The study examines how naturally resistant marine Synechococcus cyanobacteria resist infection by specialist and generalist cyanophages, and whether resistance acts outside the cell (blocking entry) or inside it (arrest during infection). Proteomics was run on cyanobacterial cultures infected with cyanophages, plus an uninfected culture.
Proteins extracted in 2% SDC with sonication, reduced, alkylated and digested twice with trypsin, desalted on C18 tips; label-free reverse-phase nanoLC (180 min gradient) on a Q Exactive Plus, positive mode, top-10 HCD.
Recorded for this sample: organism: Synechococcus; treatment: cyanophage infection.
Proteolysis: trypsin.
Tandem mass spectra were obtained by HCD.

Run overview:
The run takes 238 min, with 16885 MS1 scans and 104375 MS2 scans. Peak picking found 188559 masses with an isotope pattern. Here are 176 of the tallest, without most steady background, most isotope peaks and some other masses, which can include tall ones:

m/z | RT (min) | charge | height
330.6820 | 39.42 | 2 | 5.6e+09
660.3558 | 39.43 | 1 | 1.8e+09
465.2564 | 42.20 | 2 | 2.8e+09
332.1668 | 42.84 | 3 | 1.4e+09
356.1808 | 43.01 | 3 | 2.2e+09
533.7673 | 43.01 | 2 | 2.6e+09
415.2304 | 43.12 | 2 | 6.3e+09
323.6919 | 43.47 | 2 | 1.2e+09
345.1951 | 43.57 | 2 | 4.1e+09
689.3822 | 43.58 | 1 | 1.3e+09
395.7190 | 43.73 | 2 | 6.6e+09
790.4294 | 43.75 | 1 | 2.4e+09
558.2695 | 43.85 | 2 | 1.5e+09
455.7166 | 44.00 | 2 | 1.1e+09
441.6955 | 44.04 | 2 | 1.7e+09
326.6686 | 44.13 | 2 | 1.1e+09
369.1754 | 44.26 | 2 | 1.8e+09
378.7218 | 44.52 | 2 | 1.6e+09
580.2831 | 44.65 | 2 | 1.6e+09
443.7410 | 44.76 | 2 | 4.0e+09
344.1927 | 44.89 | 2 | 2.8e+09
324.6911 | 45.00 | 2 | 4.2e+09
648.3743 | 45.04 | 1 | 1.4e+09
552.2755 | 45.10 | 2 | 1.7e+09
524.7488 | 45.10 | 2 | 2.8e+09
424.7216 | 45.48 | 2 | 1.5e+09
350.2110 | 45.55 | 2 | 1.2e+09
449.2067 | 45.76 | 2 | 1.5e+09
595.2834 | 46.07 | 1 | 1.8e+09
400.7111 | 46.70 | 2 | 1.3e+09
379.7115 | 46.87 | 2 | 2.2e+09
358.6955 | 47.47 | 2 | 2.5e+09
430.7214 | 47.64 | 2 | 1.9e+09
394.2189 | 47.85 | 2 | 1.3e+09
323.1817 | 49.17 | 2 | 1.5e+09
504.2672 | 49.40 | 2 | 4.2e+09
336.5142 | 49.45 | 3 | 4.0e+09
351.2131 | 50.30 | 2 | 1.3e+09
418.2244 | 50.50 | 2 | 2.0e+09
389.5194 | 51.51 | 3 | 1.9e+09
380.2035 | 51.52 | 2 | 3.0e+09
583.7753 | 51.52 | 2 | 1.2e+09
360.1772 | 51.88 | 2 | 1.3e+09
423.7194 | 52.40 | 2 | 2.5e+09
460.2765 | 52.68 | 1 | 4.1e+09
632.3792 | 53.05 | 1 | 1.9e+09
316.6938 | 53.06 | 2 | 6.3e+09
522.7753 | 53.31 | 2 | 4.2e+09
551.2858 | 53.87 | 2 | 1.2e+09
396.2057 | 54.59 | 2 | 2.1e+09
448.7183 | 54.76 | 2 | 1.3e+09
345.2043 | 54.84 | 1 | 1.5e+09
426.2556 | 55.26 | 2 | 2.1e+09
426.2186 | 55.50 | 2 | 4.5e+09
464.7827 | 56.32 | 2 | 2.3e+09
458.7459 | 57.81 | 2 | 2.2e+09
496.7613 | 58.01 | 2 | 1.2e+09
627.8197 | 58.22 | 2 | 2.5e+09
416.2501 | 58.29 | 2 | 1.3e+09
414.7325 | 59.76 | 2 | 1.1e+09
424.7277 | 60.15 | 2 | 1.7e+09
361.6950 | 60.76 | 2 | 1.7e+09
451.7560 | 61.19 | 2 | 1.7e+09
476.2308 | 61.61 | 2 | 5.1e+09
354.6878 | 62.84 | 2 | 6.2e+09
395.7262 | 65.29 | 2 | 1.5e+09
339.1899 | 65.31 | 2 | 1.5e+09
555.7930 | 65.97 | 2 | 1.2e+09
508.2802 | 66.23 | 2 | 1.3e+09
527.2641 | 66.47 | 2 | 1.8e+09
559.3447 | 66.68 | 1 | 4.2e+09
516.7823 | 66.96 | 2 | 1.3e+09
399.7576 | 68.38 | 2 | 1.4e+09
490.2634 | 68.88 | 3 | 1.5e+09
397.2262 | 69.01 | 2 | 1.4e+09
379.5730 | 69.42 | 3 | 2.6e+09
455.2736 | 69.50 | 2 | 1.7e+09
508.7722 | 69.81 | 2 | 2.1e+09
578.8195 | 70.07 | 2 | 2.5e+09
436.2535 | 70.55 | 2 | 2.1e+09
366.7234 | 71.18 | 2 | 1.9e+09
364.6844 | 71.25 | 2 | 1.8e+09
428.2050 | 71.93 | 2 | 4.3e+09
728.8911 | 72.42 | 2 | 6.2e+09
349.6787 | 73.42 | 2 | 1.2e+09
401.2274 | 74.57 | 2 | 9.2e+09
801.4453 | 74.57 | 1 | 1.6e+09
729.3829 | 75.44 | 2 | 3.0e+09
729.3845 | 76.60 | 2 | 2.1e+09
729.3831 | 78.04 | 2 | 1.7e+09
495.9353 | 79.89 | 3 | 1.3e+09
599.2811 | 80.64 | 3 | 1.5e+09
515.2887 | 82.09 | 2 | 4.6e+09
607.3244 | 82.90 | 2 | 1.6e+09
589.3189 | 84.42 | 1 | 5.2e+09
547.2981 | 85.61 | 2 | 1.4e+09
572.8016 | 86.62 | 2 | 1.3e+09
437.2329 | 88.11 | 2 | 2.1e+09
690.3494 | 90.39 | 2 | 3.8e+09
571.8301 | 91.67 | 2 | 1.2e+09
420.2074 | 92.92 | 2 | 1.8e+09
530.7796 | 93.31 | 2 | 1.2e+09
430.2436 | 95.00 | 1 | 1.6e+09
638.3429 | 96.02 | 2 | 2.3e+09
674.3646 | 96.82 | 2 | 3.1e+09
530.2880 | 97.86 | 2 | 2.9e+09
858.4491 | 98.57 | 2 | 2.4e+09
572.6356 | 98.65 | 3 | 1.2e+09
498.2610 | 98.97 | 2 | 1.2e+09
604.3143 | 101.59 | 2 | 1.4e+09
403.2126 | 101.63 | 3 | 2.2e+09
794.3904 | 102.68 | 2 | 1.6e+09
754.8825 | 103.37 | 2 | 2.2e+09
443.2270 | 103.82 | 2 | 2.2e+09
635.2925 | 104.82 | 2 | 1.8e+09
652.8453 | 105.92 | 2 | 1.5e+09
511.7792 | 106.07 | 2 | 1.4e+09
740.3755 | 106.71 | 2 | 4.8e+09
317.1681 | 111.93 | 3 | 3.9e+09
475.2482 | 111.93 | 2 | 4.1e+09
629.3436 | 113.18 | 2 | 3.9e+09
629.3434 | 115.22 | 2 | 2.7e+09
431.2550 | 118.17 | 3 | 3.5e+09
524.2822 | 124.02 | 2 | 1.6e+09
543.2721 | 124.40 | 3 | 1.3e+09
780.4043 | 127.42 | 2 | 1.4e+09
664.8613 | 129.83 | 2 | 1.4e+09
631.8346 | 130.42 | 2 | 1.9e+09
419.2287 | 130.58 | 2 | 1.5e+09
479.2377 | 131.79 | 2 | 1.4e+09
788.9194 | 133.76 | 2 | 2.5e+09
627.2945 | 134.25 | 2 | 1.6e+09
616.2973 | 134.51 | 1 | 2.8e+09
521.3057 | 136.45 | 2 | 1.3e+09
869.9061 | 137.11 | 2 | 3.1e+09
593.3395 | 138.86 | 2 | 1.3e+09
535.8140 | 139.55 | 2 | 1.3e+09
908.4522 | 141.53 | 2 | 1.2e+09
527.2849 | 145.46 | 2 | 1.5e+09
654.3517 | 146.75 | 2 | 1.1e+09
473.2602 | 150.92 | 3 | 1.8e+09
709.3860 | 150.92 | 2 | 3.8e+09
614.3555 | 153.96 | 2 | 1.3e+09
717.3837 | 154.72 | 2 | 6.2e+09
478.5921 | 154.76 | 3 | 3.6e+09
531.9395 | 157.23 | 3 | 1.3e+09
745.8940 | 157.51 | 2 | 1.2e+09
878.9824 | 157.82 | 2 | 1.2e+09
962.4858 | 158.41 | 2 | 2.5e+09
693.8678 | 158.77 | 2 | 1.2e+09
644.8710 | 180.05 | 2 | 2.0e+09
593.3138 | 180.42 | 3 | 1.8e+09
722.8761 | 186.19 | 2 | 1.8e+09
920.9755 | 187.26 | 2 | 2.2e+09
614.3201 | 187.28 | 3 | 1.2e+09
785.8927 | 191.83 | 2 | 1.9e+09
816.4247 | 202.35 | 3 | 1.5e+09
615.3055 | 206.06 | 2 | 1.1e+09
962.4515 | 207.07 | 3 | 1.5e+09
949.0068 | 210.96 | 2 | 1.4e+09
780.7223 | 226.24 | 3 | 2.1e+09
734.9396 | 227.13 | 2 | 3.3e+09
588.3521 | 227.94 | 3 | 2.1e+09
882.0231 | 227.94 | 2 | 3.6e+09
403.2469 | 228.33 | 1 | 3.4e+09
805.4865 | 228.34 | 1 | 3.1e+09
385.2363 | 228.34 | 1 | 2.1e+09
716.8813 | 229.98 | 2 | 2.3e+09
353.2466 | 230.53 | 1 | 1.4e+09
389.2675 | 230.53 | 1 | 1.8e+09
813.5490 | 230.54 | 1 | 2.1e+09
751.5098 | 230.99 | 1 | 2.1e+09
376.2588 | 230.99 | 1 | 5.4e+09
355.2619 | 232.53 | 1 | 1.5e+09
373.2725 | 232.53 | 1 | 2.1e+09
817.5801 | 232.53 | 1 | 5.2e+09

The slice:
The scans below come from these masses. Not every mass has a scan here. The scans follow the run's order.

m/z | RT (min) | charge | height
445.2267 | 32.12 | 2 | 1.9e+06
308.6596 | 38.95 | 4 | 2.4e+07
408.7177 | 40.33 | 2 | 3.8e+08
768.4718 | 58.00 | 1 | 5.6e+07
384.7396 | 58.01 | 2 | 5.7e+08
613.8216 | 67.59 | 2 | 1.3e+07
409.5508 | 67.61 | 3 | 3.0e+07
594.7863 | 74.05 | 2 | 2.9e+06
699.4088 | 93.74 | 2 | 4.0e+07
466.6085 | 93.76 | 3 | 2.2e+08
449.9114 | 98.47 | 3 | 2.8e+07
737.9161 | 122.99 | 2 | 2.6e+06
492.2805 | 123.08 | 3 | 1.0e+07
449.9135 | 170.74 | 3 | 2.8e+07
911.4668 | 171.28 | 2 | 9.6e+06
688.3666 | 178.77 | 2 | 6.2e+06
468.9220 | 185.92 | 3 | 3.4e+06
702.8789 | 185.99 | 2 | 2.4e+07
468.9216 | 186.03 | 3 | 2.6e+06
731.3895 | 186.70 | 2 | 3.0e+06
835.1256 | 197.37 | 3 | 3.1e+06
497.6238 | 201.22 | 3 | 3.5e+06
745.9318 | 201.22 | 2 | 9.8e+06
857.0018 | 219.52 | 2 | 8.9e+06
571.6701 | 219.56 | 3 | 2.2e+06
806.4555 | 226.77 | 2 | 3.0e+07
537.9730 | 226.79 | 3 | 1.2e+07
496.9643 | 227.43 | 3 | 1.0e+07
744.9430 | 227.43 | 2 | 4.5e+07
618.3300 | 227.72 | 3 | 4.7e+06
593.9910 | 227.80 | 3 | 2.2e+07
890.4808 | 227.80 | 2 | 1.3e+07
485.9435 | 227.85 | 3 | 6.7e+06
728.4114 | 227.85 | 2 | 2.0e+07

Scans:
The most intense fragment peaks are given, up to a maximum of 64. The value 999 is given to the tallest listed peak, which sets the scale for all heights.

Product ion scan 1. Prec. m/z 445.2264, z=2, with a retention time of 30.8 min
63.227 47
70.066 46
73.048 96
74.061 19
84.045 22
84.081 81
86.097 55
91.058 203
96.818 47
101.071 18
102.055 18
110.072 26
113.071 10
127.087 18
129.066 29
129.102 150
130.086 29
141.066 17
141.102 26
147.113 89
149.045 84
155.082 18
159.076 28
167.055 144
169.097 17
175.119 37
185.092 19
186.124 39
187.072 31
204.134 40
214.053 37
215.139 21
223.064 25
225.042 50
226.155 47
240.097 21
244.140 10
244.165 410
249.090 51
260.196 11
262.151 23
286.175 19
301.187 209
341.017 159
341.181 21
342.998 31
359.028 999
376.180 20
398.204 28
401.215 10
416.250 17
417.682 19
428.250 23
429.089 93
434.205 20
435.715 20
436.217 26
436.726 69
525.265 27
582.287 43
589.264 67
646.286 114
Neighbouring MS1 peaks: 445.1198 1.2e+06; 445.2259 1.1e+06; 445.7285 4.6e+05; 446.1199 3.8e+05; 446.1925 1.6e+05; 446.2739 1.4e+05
First choice: (+57.02)-TM(+15.99)KPDPK
Assignment confidence: 0.25
Also possible: TM(+15.99)K(+57.02)PDPK [0.20]; something else [0.55]
The doubt is over which residue is modified.
Marked peaks (top candidate):
  70.066 immonium P
  74.061 immonium T
  84.081 immonium K-NH3
  129.102 y_1-H2O
  130.086 y_1-NH3
  147.113 y_1
  159.076 b_1
  226.155 y_2-H2O
  244.165 y_2
  341.181 y_3-H2O
  434.205 b_3
  436.217 p-H2O++
  582.287 b_5-CH4SO
  646.286 b_5

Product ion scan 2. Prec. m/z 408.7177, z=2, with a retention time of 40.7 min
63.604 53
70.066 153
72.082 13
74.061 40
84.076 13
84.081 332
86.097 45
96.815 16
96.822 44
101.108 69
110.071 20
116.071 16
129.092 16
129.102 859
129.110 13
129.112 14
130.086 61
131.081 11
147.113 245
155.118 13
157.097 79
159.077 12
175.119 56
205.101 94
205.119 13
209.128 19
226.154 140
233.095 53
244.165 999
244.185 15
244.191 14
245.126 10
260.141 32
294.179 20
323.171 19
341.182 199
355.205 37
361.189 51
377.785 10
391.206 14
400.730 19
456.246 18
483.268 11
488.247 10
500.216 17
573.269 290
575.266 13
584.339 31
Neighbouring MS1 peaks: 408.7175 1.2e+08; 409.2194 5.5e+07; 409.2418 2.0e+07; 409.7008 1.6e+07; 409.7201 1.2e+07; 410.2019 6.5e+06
First choice: TMKPDPK
Assignment confidence: 0.75
Also possible: something else [0.25]
Marked peaks:
  70.066 immonium P
  74.061 a_1
  84.081 immonium K-NH3
  101.108 immonium K
  129.102 y_1-H2O
  130.086 y_1-NH3
  147.113 y_1
  205.101 a_2
  226.154 y_2-H2O
  233.095 b_2
  244.165 y_2
  260.141 internal-MK
  341.182 y_3-H2O
  361.189 b_3
  456.246 y_4
  573.269 b_5
  584.339 y_5

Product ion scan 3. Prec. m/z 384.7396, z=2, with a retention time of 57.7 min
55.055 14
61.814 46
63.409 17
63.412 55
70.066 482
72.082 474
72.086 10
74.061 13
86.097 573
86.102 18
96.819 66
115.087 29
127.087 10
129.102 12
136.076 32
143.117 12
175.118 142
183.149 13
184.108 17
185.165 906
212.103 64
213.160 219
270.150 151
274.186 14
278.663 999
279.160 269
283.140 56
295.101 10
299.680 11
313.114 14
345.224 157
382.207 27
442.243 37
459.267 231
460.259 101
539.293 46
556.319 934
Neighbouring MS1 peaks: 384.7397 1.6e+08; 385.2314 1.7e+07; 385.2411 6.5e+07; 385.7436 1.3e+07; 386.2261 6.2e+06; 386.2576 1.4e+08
First choice: VLPNAVR
Assignment confidence: 0.99
Marked peaks:
  70.066 immonium P
  72.082 immonium V
  86.097 immonium L/I
  175.118 y_1
  184.108 internal-PN-CO
  185.165 a_2
  212.103 internal-PN
  213.160 b_2
  270.150 y_5-NH3++
  274.186 y_2
  278.663 y_5++
  283.140 internal-PNA
  345.224 y_3
  382.207 internal-PNAV
  442.243 y_4-NH3
  459.267 y_4
  539.293 y_5-NH3
  556.319 y_5

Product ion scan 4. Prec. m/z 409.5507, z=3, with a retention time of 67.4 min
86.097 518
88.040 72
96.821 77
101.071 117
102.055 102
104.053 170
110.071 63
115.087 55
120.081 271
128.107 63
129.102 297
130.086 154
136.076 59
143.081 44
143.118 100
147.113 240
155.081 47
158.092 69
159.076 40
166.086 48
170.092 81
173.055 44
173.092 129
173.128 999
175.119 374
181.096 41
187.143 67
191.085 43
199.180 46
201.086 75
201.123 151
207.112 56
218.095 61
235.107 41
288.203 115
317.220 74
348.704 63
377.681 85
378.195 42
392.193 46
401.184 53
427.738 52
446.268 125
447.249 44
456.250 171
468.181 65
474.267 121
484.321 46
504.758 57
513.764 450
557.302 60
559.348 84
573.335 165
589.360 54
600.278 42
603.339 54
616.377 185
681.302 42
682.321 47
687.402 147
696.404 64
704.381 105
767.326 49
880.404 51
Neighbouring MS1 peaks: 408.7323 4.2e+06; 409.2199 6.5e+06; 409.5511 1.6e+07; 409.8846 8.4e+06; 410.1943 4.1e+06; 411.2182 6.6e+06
First choice: TVDGGTHIEGLK
Assignment confidence: 0.99
Marked peaks:
  86.097 immonium L/I
  88.040 immonium D
  102.055 immonium E
  110.071 immonium H
  129.102 y_1-H2O
  130.086 y_1-NH3
  147.113 y_1
  159.076 internal-GT
  173.055 internal-DG
  173.128 a_2
  201.123 b_2
  317.220 y_3
  348.704 y_6++
  427.738 y_8++
  446.268 y_4
  447.249 y_9-H2O++
  456.250 y_9++
  504.758 y_10-H2O++
  513.764 y_10++
  559.348 y_5
  696.404 y_6

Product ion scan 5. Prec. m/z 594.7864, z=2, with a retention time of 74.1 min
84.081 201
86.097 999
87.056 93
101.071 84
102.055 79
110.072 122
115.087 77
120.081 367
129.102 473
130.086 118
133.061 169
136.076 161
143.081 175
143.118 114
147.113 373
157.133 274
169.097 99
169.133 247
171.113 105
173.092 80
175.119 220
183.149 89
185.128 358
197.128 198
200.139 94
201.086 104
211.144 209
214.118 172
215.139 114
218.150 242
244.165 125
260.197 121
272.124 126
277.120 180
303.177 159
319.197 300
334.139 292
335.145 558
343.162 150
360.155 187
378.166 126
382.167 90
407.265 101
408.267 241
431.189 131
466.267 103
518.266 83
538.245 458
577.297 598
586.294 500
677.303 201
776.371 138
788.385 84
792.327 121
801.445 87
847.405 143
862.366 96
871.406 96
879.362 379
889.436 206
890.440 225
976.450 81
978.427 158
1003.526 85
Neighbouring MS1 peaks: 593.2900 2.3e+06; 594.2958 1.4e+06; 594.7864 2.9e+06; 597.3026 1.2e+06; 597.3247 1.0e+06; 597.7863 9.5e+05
First choice: IPVSN(+0.98)GGIDC(+57.02)R
Assignment confidence: 0.99
Marked peaks:
  86.097 immonium L/I
  175.119 y_1
  183.149 a_2
  211.144 b_2
  343.162 internal-N(+0.98)GGI
  538.245 y_10++
  677.303 y_6
  792.327 y_7
  879.362 y_8
  978.427 y_9

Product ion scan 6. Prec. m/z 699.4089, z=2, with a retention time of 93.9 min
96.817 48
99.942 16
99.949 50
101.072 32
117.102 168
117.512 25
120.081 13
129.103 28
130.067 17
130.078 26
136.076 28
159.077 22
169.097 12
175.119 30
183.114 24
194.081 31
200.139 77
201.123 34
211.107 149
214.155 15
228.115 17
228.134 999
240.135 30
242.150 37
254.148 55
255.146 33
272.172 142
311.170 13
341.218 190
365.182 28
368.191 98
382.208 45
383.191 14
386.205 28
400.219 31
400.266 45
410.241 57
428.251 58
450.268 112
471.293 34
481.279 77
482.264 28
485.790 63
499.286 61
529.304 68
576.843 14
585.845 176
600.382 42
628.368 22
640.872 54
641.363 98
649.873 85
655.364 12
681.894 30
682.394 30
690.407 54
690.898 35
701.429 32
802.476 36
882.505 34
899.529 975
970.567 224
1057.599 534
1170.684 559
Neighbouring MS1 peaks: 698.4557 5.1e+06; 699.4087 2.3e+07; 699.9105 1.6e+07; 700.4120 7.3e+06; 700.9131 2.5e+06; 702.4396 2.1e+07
First choice: VQLSAPTTSLKPR
Assignment confidence: 0.99
Marked peaks:
  101.072 immonium Q
  159.077 internal-SA
  169.097 internal-AP
  175.119 y_1
  183.114 internal-LS-H2O
  200.139 a_2
  201.123 internal-LS
  211.107 b_2-NH3
  214.155 internal-QL-CO
  228.134 b_2
  242.150 internal-QL
  255.146 y_2-NH3
  272.172 y_2
  341.218 b_3
  400.219 internal-QLSA
  400.266 y_3
  410.241 b_4-H2O
  428.251 b_4
  450.268 y_8++
  471.293 a_5
  481.279 b_5-H2O
  482.264 b_5-NH3
  485.790 y_9++
  499.286 b_5
  529.304 y_10++
  576.843 y_11-H2O++
  585.845 y_11++
  600.382 y_5
  628.368 internal-PTTSLK
  640.872 y_12-H2O++
  641.363 y_12-NH3++
  649.873 y_12++
  690.407 p-H2O++
  690.898 p-NH3++
  701.429 y_6
  802.476 y_7
  882.505 y_8-NH3
  899.529 y_8
  970.567 y_9
  1057.599 y_10
  1170.684 y_11

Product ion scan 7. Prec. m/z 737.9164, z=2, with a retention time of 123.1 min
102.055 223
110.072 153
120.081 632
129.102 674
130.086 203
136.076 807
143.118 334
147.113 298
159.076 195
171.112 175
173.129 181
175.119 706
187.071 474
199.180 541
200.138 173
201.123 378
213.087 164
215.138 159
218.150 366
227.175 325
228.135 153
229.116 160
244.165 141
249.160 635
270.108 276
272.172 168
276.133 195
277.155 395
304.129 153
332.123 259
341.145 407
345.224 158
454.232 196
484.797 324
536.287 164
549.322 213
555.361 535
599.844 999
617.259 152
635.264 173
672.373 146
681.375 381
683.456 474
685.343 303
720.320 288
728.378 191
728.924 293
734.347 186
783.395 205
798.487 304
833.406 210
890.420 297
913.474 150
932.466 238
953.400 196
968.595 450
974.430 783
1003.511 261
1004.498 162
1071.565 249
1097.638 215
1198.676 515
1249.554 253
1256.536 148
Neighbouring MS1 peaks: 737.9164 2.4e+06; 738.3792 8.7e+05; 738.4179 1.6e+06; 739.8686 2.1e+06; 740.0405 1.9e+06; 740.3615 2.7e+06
First choice: LYTEGLDKPIGLR
Assignment confidence: 0.99
Marked peaks:
  102.055 immonium E
  136.076 immonium Y
  175.119 y_1
  249.160 a_2
  277.155 b_2
  345.224 y_3
  484.797 y_9++
  549.322 y_10++
  555.361 y_5
  599.844 y_11++
  672.373 y_12-H2O++
  681.375 y_12++
  683.456 y_6
  798.487 y_7
  968.595 y_9
  1097.638 y_10
  1198.676 y_11

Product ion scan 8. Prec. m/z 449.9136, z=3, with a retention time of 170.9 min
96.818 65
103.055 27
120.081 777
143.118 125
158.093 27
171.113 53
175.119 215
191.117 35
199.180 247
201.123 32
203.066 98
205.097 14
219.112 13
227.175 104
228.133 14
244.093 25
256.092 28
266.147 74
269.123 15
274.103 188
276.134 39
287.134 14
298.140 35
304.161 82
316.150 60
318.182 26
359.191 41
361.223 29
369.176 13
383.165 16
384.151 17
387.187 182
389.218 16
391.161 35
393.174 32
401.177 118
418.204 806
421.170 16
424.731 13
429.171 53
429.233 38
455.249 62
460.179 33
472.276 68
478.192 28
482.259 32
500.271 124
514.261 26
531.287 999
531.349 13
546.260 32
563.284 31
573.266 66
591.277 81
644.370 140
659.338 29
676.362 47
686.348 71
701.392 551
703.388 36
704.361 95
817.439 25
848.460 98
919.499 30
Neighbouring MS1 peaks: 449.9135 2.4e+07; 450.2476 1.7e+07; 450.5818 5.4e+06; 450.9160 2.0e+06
First choice: ILSDAFGLINER
Assignment confidence: 0.99
Marked peaks:
  120.081 immonium F
  143.118 internal-GL-CO
  158.093 y_1-NH3
  171.113 internal-GL
  175.119 y_1
  191.117 internal-AF-CO
  199.180 a_2
  201.123 internal-LS
  203.066 internal-SD
  205.097 internal-FG
  219.112 internal-AF
  227.175 b_2
  228.133 internal-IN
  244.093 internal-NE
  256.092 internal-SDA-H2O
  266.147 y_4++
  274.103 internal-SDA
  276.134 internal-AFG
  287.134 y_2-NH3
  298.140 internal-LSD-H2O
  304.161 y_2
  316.150 internal-LSD
  318.182 internal-FGL
  387.187 internal-LSDA
  389.218 internal-AFGL
  391.161 internal-DAFG
  401.177 y_3-NH3
  418.204 y_3
  421.170 internal-SDAF
  424.731 y_7++
  429.233 b_4
  472.276 a_5
  482.259 b_5-H2O
  500.271 b_5
  514.261 y_4-NH3
  531.287 y_4
  644.370 y_5
  676.362 a_7
  686.348 b_7-H2O
  701.392 y_6
  704.361 b_7
  817.439 b_8
  848.460 y_7
  919.499 y_8

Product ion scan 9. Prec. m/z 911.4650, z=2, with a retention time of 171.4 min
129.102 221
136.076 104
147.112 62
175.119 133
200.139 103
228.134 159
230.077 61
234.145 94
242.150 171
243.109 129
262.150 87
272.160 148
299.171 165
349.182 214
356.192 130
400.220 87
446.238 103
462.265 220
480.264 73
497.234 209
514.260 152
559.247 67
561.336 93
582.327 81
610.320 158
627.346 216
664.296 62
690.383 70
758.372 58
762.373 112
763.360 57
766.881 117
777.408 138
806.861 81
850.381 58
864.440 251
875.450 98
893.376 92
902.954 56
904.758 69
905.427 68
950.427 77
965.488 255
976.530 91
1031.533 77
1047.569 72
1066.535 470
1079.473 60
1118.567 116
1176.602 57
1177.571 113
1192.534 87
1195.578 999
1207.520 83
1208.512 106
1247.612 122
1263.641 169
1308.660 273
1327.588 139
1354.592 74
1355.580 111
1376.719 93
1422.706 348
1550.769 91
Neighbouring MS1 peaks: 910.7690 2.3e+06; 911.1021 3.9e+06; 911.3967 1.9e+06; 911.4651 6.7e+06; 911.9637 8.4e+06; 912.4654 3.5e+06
First choice: SAIQNIETTSSEVLSSR
Assignment confidence: 0.99
Marked peaks:
  175.119 y_1
  200.139 internal-NI-CO
  228.134 internal-NI
  242.150 internal-IQ
  243.109 internal-QN
  262.150 y_2
  272.160 b_3
  349.182 y_3
  356.192 internal-IQN
  400.220 b_4
  462.265 y_4
  497.234 b_5-NH3
  514.260 b_5
  561.336 y_5
  610.320 b_6-NH3
  627.346 b_6
  690.383 y_6
  766.881 y_14-H2O++
  777.408 y_7
  864.440 y_8
  902.954 p-NH3++
  965.488 y_9
  1066.535 y_10
  1177.571 y_11-H2O
  1195.578 y_11
  1308.660 y_12
  1422.706 y_13
  1550.769 y_14

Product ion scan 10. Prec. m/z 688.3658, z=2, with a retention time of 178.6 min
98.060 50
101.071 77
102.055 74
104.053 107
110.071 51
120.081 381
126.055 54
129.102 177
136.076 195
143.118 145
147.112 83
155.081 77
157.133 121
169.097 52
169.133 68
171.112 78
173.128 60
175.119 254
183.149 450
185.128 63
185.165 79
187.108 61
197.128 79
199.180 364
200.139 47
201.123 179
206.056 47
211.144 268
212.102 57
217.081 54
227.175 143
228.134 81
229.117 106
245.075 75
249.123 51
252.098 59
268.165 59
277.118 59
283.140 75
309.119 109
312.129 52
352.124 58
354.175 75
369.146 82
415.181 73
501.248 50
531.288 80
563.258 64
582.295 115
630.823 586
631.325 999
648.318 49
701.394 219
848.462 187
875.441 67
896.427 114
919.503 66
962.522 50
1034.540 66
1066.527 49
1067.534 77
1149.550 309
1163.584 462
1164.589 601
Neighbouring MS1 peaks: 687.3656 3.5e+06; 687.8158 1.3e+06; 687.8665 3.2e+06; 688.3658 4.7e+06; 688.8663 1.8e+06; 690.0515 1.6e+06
Relative to scan 8, this peptide measures about 28.00 Da heavier. Recurring here: that scan's b_2, y_1, y_4, y_6, y_7 and y_8.
First choice: ILS(+27.99)DAFGLINER
Assignment confidence: 0.90
Marked peaks:
  102.055 immonium E
  120.081 immonium F
  175.119 y_1
  199.180 a_2
  227.175 b_2
  415.181 internal-LS(+27.99)DA
  531.288 y_4
  701.394 y_6
  848.462 y_7
  919.503 y_8
  1149.550 y_10

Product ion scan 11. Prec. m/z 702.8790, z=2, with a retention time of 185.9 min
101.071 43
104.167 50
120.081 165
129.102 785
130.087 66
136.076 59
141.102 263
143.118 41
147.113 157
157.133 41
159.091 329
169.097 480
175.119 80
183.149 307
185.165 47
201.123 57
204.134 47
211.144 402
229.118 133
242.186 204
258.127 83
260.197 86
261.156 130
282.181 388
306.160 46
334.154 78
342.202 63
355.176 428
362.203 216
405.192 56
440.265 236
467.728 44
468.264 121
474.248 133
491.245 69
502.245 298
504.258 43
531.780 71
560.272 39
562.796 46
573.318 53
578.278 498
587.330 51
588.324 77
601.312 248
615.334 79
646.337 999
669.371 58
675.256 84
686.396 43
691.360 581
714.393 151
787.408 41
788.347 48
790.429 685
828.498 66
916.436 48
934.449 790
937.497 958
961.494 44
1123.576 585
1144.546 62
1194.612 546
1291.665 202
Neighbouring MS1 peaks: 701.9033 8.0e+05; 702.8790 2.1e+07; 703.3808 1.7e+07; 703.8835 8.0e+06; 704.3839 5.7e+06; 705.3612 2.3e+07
First choice: IPAWFVISETGGK
Assignment confidence: 0.99
Marked peaks:
  120.081 immonium F
  129.102 y_1-H2O
  130.087 y_1-NH3
  141.102 internal-PA-CO
  147.113 y_1
  159.091 immonium W
  169.097 internal-PA
  183.149 a_2
  201.123 internal-IS
  204.134 y_2
  211.144 b_2
  261.156 y_3
  282.181 b_3
  306.160 internal-WF-CO
  334.154 internal-WF
  355.176 internal-PAW
  362.203 y_4
  405.192 internal-AWF
  440.265 a_4
  468.264 b_4
  491.245 y_5
  502.245 internal-PAWF
  504.258 internal-AWFV
  560.272 y_6-H2O
  578.278 y_6
  587.330 a_5
  601.312 internal-PAWFV
  615.334 b_5
  646.337 y_12++
  691.360 y_7
  714.393 b_6
  790.429 y_8
  937.497 y_9
  1123.576 y_10
  1194.612 y_11
  1291.665 y_12

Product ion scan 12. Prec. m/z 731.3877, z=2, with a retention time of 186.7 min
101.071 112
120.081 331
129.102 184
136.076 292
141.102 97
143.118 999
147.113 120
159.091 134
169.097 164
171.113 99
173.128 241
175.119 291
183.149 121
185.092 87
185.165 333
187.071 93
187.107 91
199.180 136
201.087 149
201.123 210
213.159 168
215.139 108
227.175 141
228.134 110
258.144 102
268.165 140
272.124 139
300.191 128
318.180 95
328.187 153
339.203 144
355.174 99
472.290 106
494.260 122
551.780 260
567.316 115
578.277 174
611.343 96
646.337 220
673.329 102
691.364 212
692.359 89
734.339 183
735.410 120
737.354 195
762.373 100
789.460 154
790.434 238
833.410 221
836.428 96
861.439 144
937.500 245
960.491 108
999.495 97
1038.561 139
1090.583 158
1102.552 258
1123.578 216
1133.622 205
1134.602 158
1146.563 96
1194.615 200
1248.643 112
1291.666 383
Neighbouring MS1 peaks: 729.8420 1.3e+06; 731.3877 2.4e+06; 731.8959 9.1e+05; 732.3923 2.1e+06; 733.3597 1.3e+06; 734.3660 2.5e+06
Against scan 11, the neutral mass is about 57.02 Da heavier. The peaks in common include scan 11's y_6, y_7, y_8, y_9, y_10, y_11, y_12 and y_12++. Shifted by that mass: scan 11's b_2 to 268.165, b_3 to 339.203.
First choice: (+57.02)-IPAWFVISETGGK
Assignment confidence: 0.85
Also possible: something else [0.15]
Marked peaks:
  120.081 immonium F
  129.102 y_1-H2O
  143.118 a_1
  147.113 y_1
  159.091 immonium W
  171.113 b_1
  187.107 y_2-NH3
  268.165 b_2
  300.191 internal-VIS
  339.203 b_3
  355.174 internal-PAW
  578.277 y_6
  646.337 y_12++
  691.364 y_7
  790.434 y_8
  937.500 y_9
  1123.578 y_10
  1194.615 y_11
  1291.666 y_12

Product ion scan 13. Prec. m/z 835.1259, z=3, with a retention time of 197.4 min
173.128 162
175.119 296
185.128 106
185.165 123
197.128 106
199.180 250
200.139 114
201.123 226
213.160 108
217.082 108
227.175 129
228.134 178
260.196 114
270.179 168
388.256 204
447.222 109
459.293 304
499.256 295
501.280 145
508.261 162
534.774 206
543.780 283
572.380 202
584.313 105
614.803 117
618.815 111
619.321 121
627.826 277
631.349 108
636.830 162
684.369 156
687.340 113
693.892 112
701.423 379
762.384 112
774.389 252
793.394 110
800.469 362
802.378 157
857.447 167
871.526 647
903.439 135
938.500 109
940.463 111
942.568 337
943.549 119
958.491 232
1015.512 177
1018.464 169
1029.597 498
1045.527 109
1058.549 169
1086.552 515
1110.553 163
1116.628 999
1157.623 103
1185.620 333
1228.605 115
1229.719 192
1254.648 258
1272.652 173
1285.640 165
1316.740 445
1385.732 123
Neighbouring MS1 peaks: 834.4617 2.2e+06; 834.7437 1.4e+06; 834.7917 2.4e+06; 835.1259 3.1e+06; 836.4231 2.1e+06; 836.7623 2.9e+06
First choice: VRSETNLGTGAVSISSAAVELAQLK selected as M+2
Assignment confidence: 0.99
Marked peaks:
  173.128 internal-SI-CO
  185.128 internal-LA
  200.139 internal-NL-CO
  201.123 internal-SI
  217.082 internal-SE
  228.134 internal-NL
  260.196 y_2
  388.256 y_3
  459.293 y_4
  499.256 b_10-H2O++
  508.261 b_10++
  534.774 b_11-H2O++
  543.780 b_11++
  572.380 y_5
  584.313 b_12-H2O++
  627.826 b_13-H2O++
  636.830 b_13++
  684.369 b_14-H2O++
  687.340 b_6
  701.423 y_6
  857.447 b_8
  871.526 y_8
  942.568 y_9
  958.491 b_9
  1015.512 b_10
  1029.597 y_10
  1086.552 b_11
  1116.628 y_11
  1157.623 a_12
  1185.620 b_12
  1229.719 y_12
  1254.648 b_13-H2O
  1272.652 b_13
  1316.740 y_13
  1385.732 b_14

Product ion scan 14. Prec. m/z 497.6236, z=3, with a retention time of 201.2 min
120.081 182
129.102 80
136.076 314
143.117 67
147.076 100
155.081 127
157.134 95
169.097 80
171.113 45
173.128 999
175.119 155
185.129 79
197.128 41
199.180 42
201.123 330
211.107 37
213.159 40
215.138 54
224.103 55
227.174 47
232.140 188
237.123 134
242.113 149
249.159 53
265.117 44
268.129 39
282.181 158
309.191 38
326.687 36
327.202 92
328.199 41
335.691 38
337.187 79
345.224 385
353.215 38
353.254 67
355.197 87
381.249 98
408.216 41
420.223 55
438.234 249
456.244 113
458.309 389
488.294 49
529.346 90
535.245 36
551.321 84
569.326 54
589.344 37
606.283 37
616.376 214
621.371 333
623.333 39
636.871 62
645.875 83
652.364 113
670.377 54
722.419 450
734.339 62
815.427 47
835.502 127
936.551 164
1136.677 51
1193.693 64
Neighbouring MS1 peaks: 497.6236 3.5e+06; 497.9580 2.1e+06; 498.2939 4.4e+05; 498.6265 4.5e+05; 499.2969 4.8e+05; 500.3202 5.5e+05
First choice: TVPGSLTITYILGR
Assignment confidence: 0.99
Marked peaks:
  136.076 immonium Y
  143.117 internal-LG-CO
  155.081 internal-PG
  171.113 internal-LG
  173.128 a_2
  175.119 y_1
  197.128 internal-VP
  199.180 internal-IL-CO
  201.123 b_2
  215.138 internal-LT
  224.103 internal-PGS-H2O
  227.174 internal-IL
  232.140 y_2
  237.123 internal-TY-CO
  242.113 internal-PGS
  265.117 internal-TY
  327.202 a_4
  328.199 y_3-NH3
  337.187 b_4-H2O
  345.224 y_3
  355.197 b_4
  456.244 internal-PGSLT
  458.309 y_4
  569.326 internal-PGSLTI
  621.371 y_5
  636.871 y_12-H2O++
  645.875 y_12++
  722.419 y_6
  835.502 y_7
  936.551 y_8
  1193.693 y_11

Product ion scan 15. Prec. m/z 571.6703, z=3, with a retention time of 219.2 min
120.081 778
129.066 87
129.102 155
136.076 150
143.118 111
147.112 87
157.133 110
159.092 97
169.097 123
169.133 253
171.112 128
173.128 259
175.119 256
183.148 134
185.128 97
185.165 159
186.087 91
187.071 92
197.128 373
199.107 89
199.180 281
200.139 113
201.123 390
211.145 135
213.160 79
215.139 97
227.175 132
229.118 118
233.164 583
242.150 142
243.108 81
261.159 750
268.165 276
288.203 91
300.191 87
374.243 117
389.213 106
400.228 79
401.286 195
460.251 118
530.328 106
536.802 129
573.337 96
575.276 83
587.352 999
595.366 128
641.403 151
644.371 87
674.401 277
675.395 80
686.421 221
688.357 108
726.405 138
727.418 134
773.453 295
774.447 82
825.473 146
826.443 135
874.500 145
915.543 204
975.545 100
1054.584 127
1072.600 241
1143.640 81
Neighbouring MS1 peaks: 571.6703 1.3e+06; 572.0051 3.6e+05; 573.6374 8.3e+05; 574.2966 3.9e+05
First choice: FLLPVAPTTSVGELLR
Assignment confidence: 0.99
Marked peaks:
  120.081 immonium F
  143.118 internal-VA-CO
  169.097 internal-AP
  169.133 internal-PV-CO
  171.112 internal-VA
  175.119 y_1
  183.148 internal-LP-CO
  187.071 internal-GE
  197.128 internal-PV
  199.107 internal-PT
  199.180 internal-LL-CO
  211.145 internal-LP
  227.175 internal-LL
  233.164 a_2
  261.159 b_2
  268.165 internal-PVA
  288.203 y_2
  374.243 b_3
  401.286 y_3
  530.328 y_4
  536.802 y_10++
  587.352 y_5
  641.403 b_6
  686.421 y_6
  773.453 y_7
  874.500 y_8
  975.545 y_9
  1054.584 y_10-H2O
  1072.600 y_10
  1143.640 y_11
Apparently also in the isolation window: AGNASLEELVMALHVR, charge 3, m/z 570.64; its peaks: b_2 129.066, b_3 243.108, y_5 595.366, y_6 726.405, y_7 825.473

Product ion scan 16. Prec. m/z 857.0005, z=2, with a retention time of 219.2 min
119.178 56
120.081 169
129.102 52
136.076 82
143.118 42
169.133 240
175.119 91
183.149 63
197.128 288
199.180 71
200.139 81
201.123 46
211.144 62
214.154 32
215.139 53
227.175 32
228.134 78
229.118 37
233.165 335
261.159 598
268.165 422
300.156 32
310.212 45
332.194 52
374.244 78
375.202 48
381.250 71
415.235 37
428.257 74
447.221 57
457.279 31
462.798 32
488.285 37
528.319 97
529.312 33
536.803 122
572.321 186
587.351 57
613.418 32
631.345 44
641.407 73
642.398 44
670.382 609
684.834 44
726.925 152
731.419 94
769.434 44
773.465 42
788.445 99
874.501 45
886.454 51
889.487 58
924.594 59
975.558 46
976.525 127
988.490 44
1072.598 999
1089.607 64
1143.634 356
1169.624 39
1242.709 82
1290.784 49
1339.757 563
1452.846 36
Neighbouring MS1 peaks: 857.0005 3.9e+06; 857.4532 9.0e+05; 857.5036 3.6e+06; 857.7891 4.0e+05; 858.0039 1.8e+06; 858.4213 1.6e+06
Same neutral mass as scan 15, at another charge and at about the same time. The peaks in common include that scan's b_6, y_1, y_5, y_8, y_9, y_10, y_10++ and y_11.
First choice: FLLPVAPTTSVGELLR
Assignment confidence: 0.99
Marked peaks:
  120.081 immonium F
  169.133 internal-PV-CO
  175.119 y_1
  183.149 internal-LP-CO
  197.128 internal-PV
  199.180 internal-LL-CO
  211.144 internal-LP
  227.175 internal-LL
  233.165 a_2
  261.159 b_2
  268.165 internal-PVA
  300.156 internal-PTT
  310.212 internal-LPV
  374.244 b_3
  381.250 internal-LPVA
  536.803 y_10++
  572.321 y_11++
  587.351 y_5
  641.407 b_6
  670.382 y_13++
  726.925 y_14++
  874.501 y_8
  975.558 y_9
  1072.598 y_10
  1143.634 y_11
  1242.709 y_12
  1339.757 y_13
  1452.846 y_14

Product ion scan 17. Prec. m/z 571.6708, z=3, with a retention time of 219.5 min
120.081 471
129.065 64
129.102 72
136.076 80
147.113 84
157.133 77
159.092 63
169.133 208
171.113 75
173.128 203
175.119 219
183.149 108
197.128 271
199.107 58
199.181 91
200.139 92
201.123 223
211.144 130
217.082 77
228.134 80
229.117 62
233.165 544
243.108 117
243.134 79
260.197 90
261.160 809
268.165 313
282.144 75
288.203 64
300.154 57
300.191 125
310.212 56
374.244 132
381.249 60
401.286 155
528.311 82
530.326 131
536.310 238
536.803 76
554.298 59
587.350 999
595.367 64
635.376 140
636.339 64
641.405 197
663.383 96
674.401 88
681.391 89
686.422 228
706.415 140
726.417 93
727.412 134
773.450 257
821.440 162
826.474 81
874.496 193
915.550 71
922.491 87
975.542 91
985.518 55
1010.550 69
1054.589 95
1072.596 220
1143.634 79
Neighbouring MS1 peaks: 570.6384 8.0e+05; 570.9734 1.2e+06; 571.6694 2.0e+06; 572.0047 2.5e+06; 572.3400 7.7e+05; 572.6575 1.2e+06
The same precursor as scan 15 and at about the same time. Shared peaks include that scan's y_5, y_6, y_7, y_8, y_9, y_10, y_10++ and y_11.
First choice: FLLPVAPTTSVGELLR
Assignment confidence: 0.99
Marked peaks:
  120.081 immonium F
  169.133 internal-PV-CO
  171.113 internal-VA
  175.119 y_1
  183.149 internal-LP-CO
  197.128 internal-PV
  199.107 internal-PT
  211.144 internal-LP
  233.165 a_2
  243.134 internal-EL
  261.160 b_2
  268.165 internal-PVA
  282.144 internal-PTT-H2O
  288.203 y_2
  300.154 internal-PTT
  310.212 internal-LPV
  374.244 b_3
  381.249 internal-LPVA
  401.286 y_3
  530.326 y_4
  536.803 y_10++
  587.350 y_5
  641.405 b_6
  686.422 y_6
  773.450 y_7
  874.496 y_8
  975.542 y_9
  1054.589 y_10-H2O
  1072.596 y_10
  1143.634 y_11

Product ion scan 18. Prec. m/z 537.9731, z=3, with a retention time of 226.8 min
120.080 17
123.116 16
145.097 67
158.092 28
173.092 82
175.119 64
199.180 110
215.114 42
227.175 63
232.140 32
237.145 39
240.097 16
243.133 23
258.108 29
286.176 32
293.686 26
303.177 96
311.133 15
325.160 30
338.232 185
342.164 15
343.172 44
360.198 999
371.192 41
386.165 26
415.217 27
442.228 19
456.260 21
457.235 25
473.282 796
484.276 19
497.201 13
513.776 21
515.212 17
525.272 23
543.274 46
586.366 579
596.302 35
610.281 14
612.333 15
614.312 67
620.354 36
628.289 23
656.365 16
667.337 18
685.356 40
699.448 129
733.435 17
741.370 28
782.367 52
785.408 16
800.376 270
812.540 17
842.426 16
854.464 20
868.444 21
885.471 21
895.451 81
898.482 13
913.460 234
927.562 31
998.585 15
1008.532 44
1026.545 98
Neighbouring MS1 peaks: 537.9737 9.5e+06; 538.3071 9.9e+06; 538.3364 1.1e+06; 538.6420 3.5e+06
First choice: TALEQAADLLLIGAGR
Assignment confidence: 0.99
Marked peaks:
  145.097 a_2
  158.092 y_1-NH3
  173.092 b_2
  175.119 y_1
  199.180 internal-LL-CO
  215.114 y_2-NH3
  227.175 internal-LL
  232.140 y_2
  237.145 y_5++
  240.097 internal-EQ-H2O
  243.133 internal-LE
  258.108 internal-EQ
  286.176 b_3
  293.686 y_6++
  303.177 y_3
  343.172 y_4-NH3
  360.198 y_4
  371.192 internal-LEQ
  386.165 internal-QAAD
  415.217 b_4
  442.228 internal-ALEQ
  456.260 y_5-NH3
  473.282 y_5
  543.274 b_5
  586.366 y_6
  596.302 b_6-H2O
  614.312 b_6
  667.337 b_7-H2O
  685.356 b_7
  699.448 y_7
  782.367 b_8-H2O
  800.376 b_8
  812.540 y_8
  885.471 a_9
  895.451 b_9-H2O
  913.460 b_9
  927.562 y_9
  1008.532 b_10-H2O
  1026.545 b_10

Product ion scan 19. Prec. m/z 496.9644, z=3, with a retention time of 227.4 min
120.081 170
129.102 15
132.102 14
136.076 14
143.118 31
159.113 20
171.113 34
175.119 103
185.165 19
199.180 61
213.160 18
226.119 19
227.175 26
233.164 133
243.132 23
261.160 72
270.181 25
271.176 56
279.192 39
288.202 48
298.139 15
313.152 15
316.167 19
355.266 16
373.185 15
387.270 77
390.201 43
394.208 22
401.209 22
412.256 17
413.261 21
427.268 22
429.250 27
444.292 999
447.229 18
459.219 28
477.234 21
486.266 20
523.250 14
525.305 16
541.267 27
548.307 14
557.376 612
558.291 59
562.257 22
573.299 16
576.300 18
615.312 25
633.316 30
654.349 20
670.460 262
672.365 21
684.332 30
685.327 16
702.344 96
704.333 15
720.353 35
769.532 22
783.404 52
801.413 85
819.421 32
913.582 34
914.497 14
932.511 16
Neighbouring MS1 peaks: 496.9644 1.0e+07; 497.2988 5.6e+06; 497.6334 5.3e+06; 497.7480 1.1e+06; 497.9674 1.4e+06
First choice: FLESVGSVLLGVLR
Assignment confidence: 0.99
Marked peaks:
  120.081 immonium F
  143.118 internal-LG-CO
  171.113 internal-LG
  175.119 y_1
  185.165 internal-VL-CO
  199.180 internal-LL-CO
  213.160 internal-VL
  227.175 internal-LL
  233.164 a_2
  243.132 internal-LE
  261.160 b_2
  270.181 internal-LGV
  271.176 y_2-NH3
  279.192 y_5++
  288.202 y_2
  387.270 y_3
  390.201 b_3
  427.268 y_4-NH3
  444.292 y_4
  459.219 b_4-H2O
  477.234 b_4
  548.307 a_5
  557.376 y_5
  558.291 b_5-H2O
  576.300 b_5
  615.312 b_6-H2O
  670.460 y_6
  702.344 b_7-H2O
  720.353 b_7
  769.532 y_7
  801.413 b_8-H2O
  819.421 b_8
  913.582 y_9
  914.497 b_9-H2O
  932.511 b_9

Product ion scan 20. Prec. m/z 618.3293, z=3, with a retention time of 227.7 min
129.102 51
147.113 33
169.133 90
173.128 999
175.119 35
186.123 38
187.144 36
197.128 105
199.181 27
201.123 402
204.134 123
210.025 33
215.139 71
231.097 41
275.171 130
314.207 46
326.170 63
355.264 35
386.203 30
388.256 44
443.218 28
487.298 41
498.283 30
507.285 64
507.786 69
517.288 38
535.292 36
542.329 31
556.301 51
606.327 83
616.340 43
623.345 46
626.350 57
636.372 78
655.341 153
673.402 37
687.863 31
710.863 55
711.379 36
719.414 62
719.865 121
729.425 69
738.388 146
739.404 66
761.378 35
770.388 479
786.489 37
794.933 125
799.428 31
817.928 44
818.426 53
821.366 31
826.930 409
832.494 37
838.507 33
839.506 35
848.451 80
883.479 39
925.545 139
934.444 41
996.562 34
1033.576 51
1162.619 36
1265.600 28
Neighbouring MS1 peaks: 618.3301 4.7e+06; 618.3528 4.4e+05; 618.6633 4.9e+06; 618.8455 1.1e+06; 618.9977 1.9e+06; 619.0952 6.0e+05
First choice: SLITEFEK(+57.02)ELAM(+15.99)IAGK
Assignment confidence: 0.90
Marked peaks:
  129.102 y_1-H2O
  147.113 y_1
  173.128 a_2
  186.123 y_2-H2O
  187.144 internal-IT-CO
  197.128 internal-IT-H2O
  201.123 b_2
  204.134 y_2
  215.139 internal-IT
  231.097 internal-TE
  275.171 y_3
  314.207 b_3
  388.256 y_4
  517.288 y_9++
  535.292 y_5
  542.329 y_6-CH4SO
  606.327 y_6
  623.345 y_11-CH4SO++
  655.341 y_11++
  687.863 y_12-CH4SO++
  710.863 y_12-H2O++
  719.414 y_7
  719.865 y_12++
  738.388 y_13-CH4SO++
  761.378 y_13-H2O++
  770.388 y_13++
  794.933 y_14-CH4SO++
  817.928 y_14-H2O++
  818.426 y_14-H2O++ isotope
  826.930 y_14++
  848.451 y_8
  883.479 y_15++
  1033.576 y_9
  1162.619 y_10

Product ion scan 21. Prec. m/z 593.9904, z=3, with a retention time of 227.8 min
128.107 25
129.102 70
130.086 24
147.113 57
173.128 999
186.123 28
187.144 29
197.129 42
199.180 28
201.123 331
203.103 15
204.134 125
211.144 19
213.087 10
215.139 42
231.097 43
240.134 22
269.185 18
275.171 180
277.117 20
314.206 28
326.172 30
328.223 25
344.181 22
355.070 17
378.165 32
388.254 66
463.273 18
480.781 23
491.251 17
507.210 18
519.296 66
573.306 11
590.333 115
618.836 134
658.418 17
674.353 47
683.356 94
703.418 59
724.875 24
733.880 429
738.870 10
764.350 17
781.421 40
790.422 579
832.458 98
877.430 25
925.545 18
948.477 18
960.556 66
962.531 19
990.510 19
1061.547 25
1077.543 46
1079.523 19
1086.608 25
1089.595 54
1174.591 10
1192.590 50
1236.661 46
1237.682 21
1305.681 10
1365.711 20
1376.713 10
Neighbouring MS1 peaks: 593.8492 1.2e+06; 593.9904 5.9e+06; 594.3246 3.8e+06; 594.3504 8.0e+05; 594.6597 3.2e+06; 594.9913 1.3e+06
Against scan 20, this peptide measures about 73.02 Da lighter. The peaks in common include scan 20's b_2, b_3, y_1, y_2, y_3 and y_4. Moved by the same mass, divided by the ion's charge: that scan's y_9 to 960.556, y_9++ to 480.781, y_10 to 1089.595, y_11++ to 618.836, y_12++ to 683.356.
First choice: SLITEFEKELAMIAGK
Assignment confidence: 0.99
Marked peaks:
  129.102 y_1-H2O
  130.086 y_1-NH3
  147.113 y_1
  173.128 a_2
  186.123 y_2-H2O
  187.144 internal-IT-CO
  197.129 internal-IT-H2O
  201.123 b_2
  203.103 internal-TE-CO
  204.134 y_2
  213.087 internal-TE-H2O
  215.139 internal-IT
  231.097 internal-TE
  275.171 y_3
  277.117 internal-EF
  314.206 b_3
  326.172 internal-ITE-H2O
  328.223 internal-LIT
  344.181 internal-ITE
  378.165 internal-TEF
  388.254 y_4
  480.781 y_9++
  491.251 internal-ITEF
  507.210 internal-TEFE
  519.296 y_5
  573.306 y_6-NH3
  590.333 y_6
  618.836 y_11++
  674.353 y_12-H2O++
  683.356 y_12++
  703.418 y_7
  724.875 y_13-H2O++
  733.880 y_13++
  781.421 y_14-H2O++
  790.422 y_14++
  832.458 y_8
  960.556 y_9
  1077.543 b_9
  1089.595 y_10
  1236.661 y_11
  1365.711 y_12

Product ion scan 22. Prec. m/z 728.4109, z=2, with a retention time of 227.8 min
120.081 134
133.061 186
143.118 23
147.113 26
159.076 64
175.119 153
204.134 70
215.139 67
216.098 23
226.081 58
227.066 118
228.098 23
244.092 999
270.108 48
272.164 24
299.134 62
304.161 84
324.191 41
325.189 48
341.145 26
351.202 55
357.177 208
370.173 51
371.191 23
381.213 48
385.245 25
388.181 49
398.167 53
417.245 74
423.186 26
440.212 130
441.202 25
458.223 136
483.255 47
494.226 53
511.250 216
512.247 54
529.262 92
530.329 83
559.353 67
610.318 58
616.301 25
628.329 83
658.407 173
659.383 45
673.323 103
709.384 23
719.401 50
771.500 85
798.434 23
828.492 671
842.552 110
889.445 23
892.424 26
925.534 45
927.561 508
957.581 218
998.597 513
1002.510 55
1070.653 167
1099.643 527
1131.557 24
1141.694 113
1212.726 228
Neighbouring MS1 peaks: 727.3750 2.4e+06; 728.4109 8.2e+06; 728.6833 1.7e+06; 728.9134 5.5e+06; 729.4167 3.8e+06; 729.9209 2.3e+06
First choice: DQLTAVVAQLLER
Assignment confidence: 0.99
Marked peaks:
  175.119 y_1
  215.139 internal-LT
  216.098 a_2
  226.081 b_2-H2O
  227.066 b_2-NH3
  244.092 b_2
  304.161 y_2
  357.177 b_3
  385.245 internal-LTAV
  417.245 y_3
  440.212 b_4-H2O
  458.223 b_4
  511.250 b_5-H2O
  529.262 b_5
  530.329 y_4
  610.318 b_6-H2O
  628.329 b_6
  709.384 b_7-H2O
  719.401 p-H2O++
  798.434 b_8
  828.492 y_7
  927.561 y_8
  998.597 y_9
  1099.643 y_10
  1212.726 y_11

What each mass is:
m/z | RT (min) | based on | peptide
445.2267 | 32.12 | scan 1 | (+57.02)-TM(+15.99)KPDPK (only a guess)
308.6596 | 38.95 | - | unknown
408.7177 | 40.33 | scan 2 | TMKPDPK (uncertain)
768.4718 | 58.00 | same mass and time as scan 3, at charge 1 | VLPNAVR
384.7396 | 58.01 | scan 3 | VLPNAVR
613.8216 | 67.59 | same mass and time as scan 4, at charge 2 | TVDGGTHIEGLK
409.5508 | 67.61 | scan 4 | TVDGGTHIEGLK
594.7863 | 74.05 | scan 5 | IPVSN(+0.98)GGIDC(+57.02)R
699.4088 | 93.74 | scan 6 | VQLSAPTTSLKPR
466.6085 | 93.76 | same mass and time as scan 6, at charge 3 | VQLSAPTTSLKPR
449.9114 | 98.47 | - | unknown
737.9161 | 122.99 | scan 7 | LYTEGLDKPIGLR
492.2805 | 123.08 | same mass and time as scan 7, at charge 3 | LYTEGLDKPIGLR
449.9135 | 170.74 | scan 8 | ILSDAFGLINER
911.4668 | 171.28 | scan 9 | SAIQNIETTSSEVLSSR
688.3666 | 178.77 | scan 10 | ILS(+27.99)DAFGLINER
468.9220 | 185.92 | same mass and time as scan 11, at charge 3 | IPAWFVISETGGK
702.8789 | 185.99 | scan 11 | IPAWFVISETGGK
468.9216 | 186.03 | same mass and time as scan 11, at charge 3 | IPAWFVISETGGK
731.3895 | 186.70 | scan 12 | (+57.02)-IPAWFVISETGGK
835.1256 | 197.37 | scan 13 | VRSETNLGTGAVSISSAAVELAQLK selected as M+2
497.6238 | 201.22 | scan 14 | TVPGSLTITYILGR
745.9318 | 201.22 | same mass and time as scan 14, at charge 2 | TVPGSLTITYILGR
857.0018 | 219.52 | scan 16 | FLLPVAPTTSVGELLR
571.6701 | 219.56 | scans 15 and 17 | FLLPVAPTTSVGELLR
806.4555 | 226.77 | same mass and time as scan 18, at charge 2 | TALEQAADLLLIGAGR
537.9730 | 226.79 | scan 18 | TALEQAADLLLIGAGR
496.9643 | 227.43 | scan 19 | FLESVGSVLLGVLR
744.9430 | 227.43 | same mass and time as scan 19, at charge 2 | FLESVGSVLLGVLR
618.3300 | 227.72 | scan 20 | SLITEFEK(+57.02)ELAM(+15.99)IAGK
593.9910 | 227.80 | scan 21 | SLITEFEKELAMIAGK
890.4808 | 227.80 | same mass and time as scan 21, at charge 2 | SLITEFEKELAMIAGK
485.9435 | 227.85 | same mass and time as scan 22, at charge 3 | DQLTAVVAQLLER
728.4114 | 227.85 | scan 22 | DQLTAVVAQLLER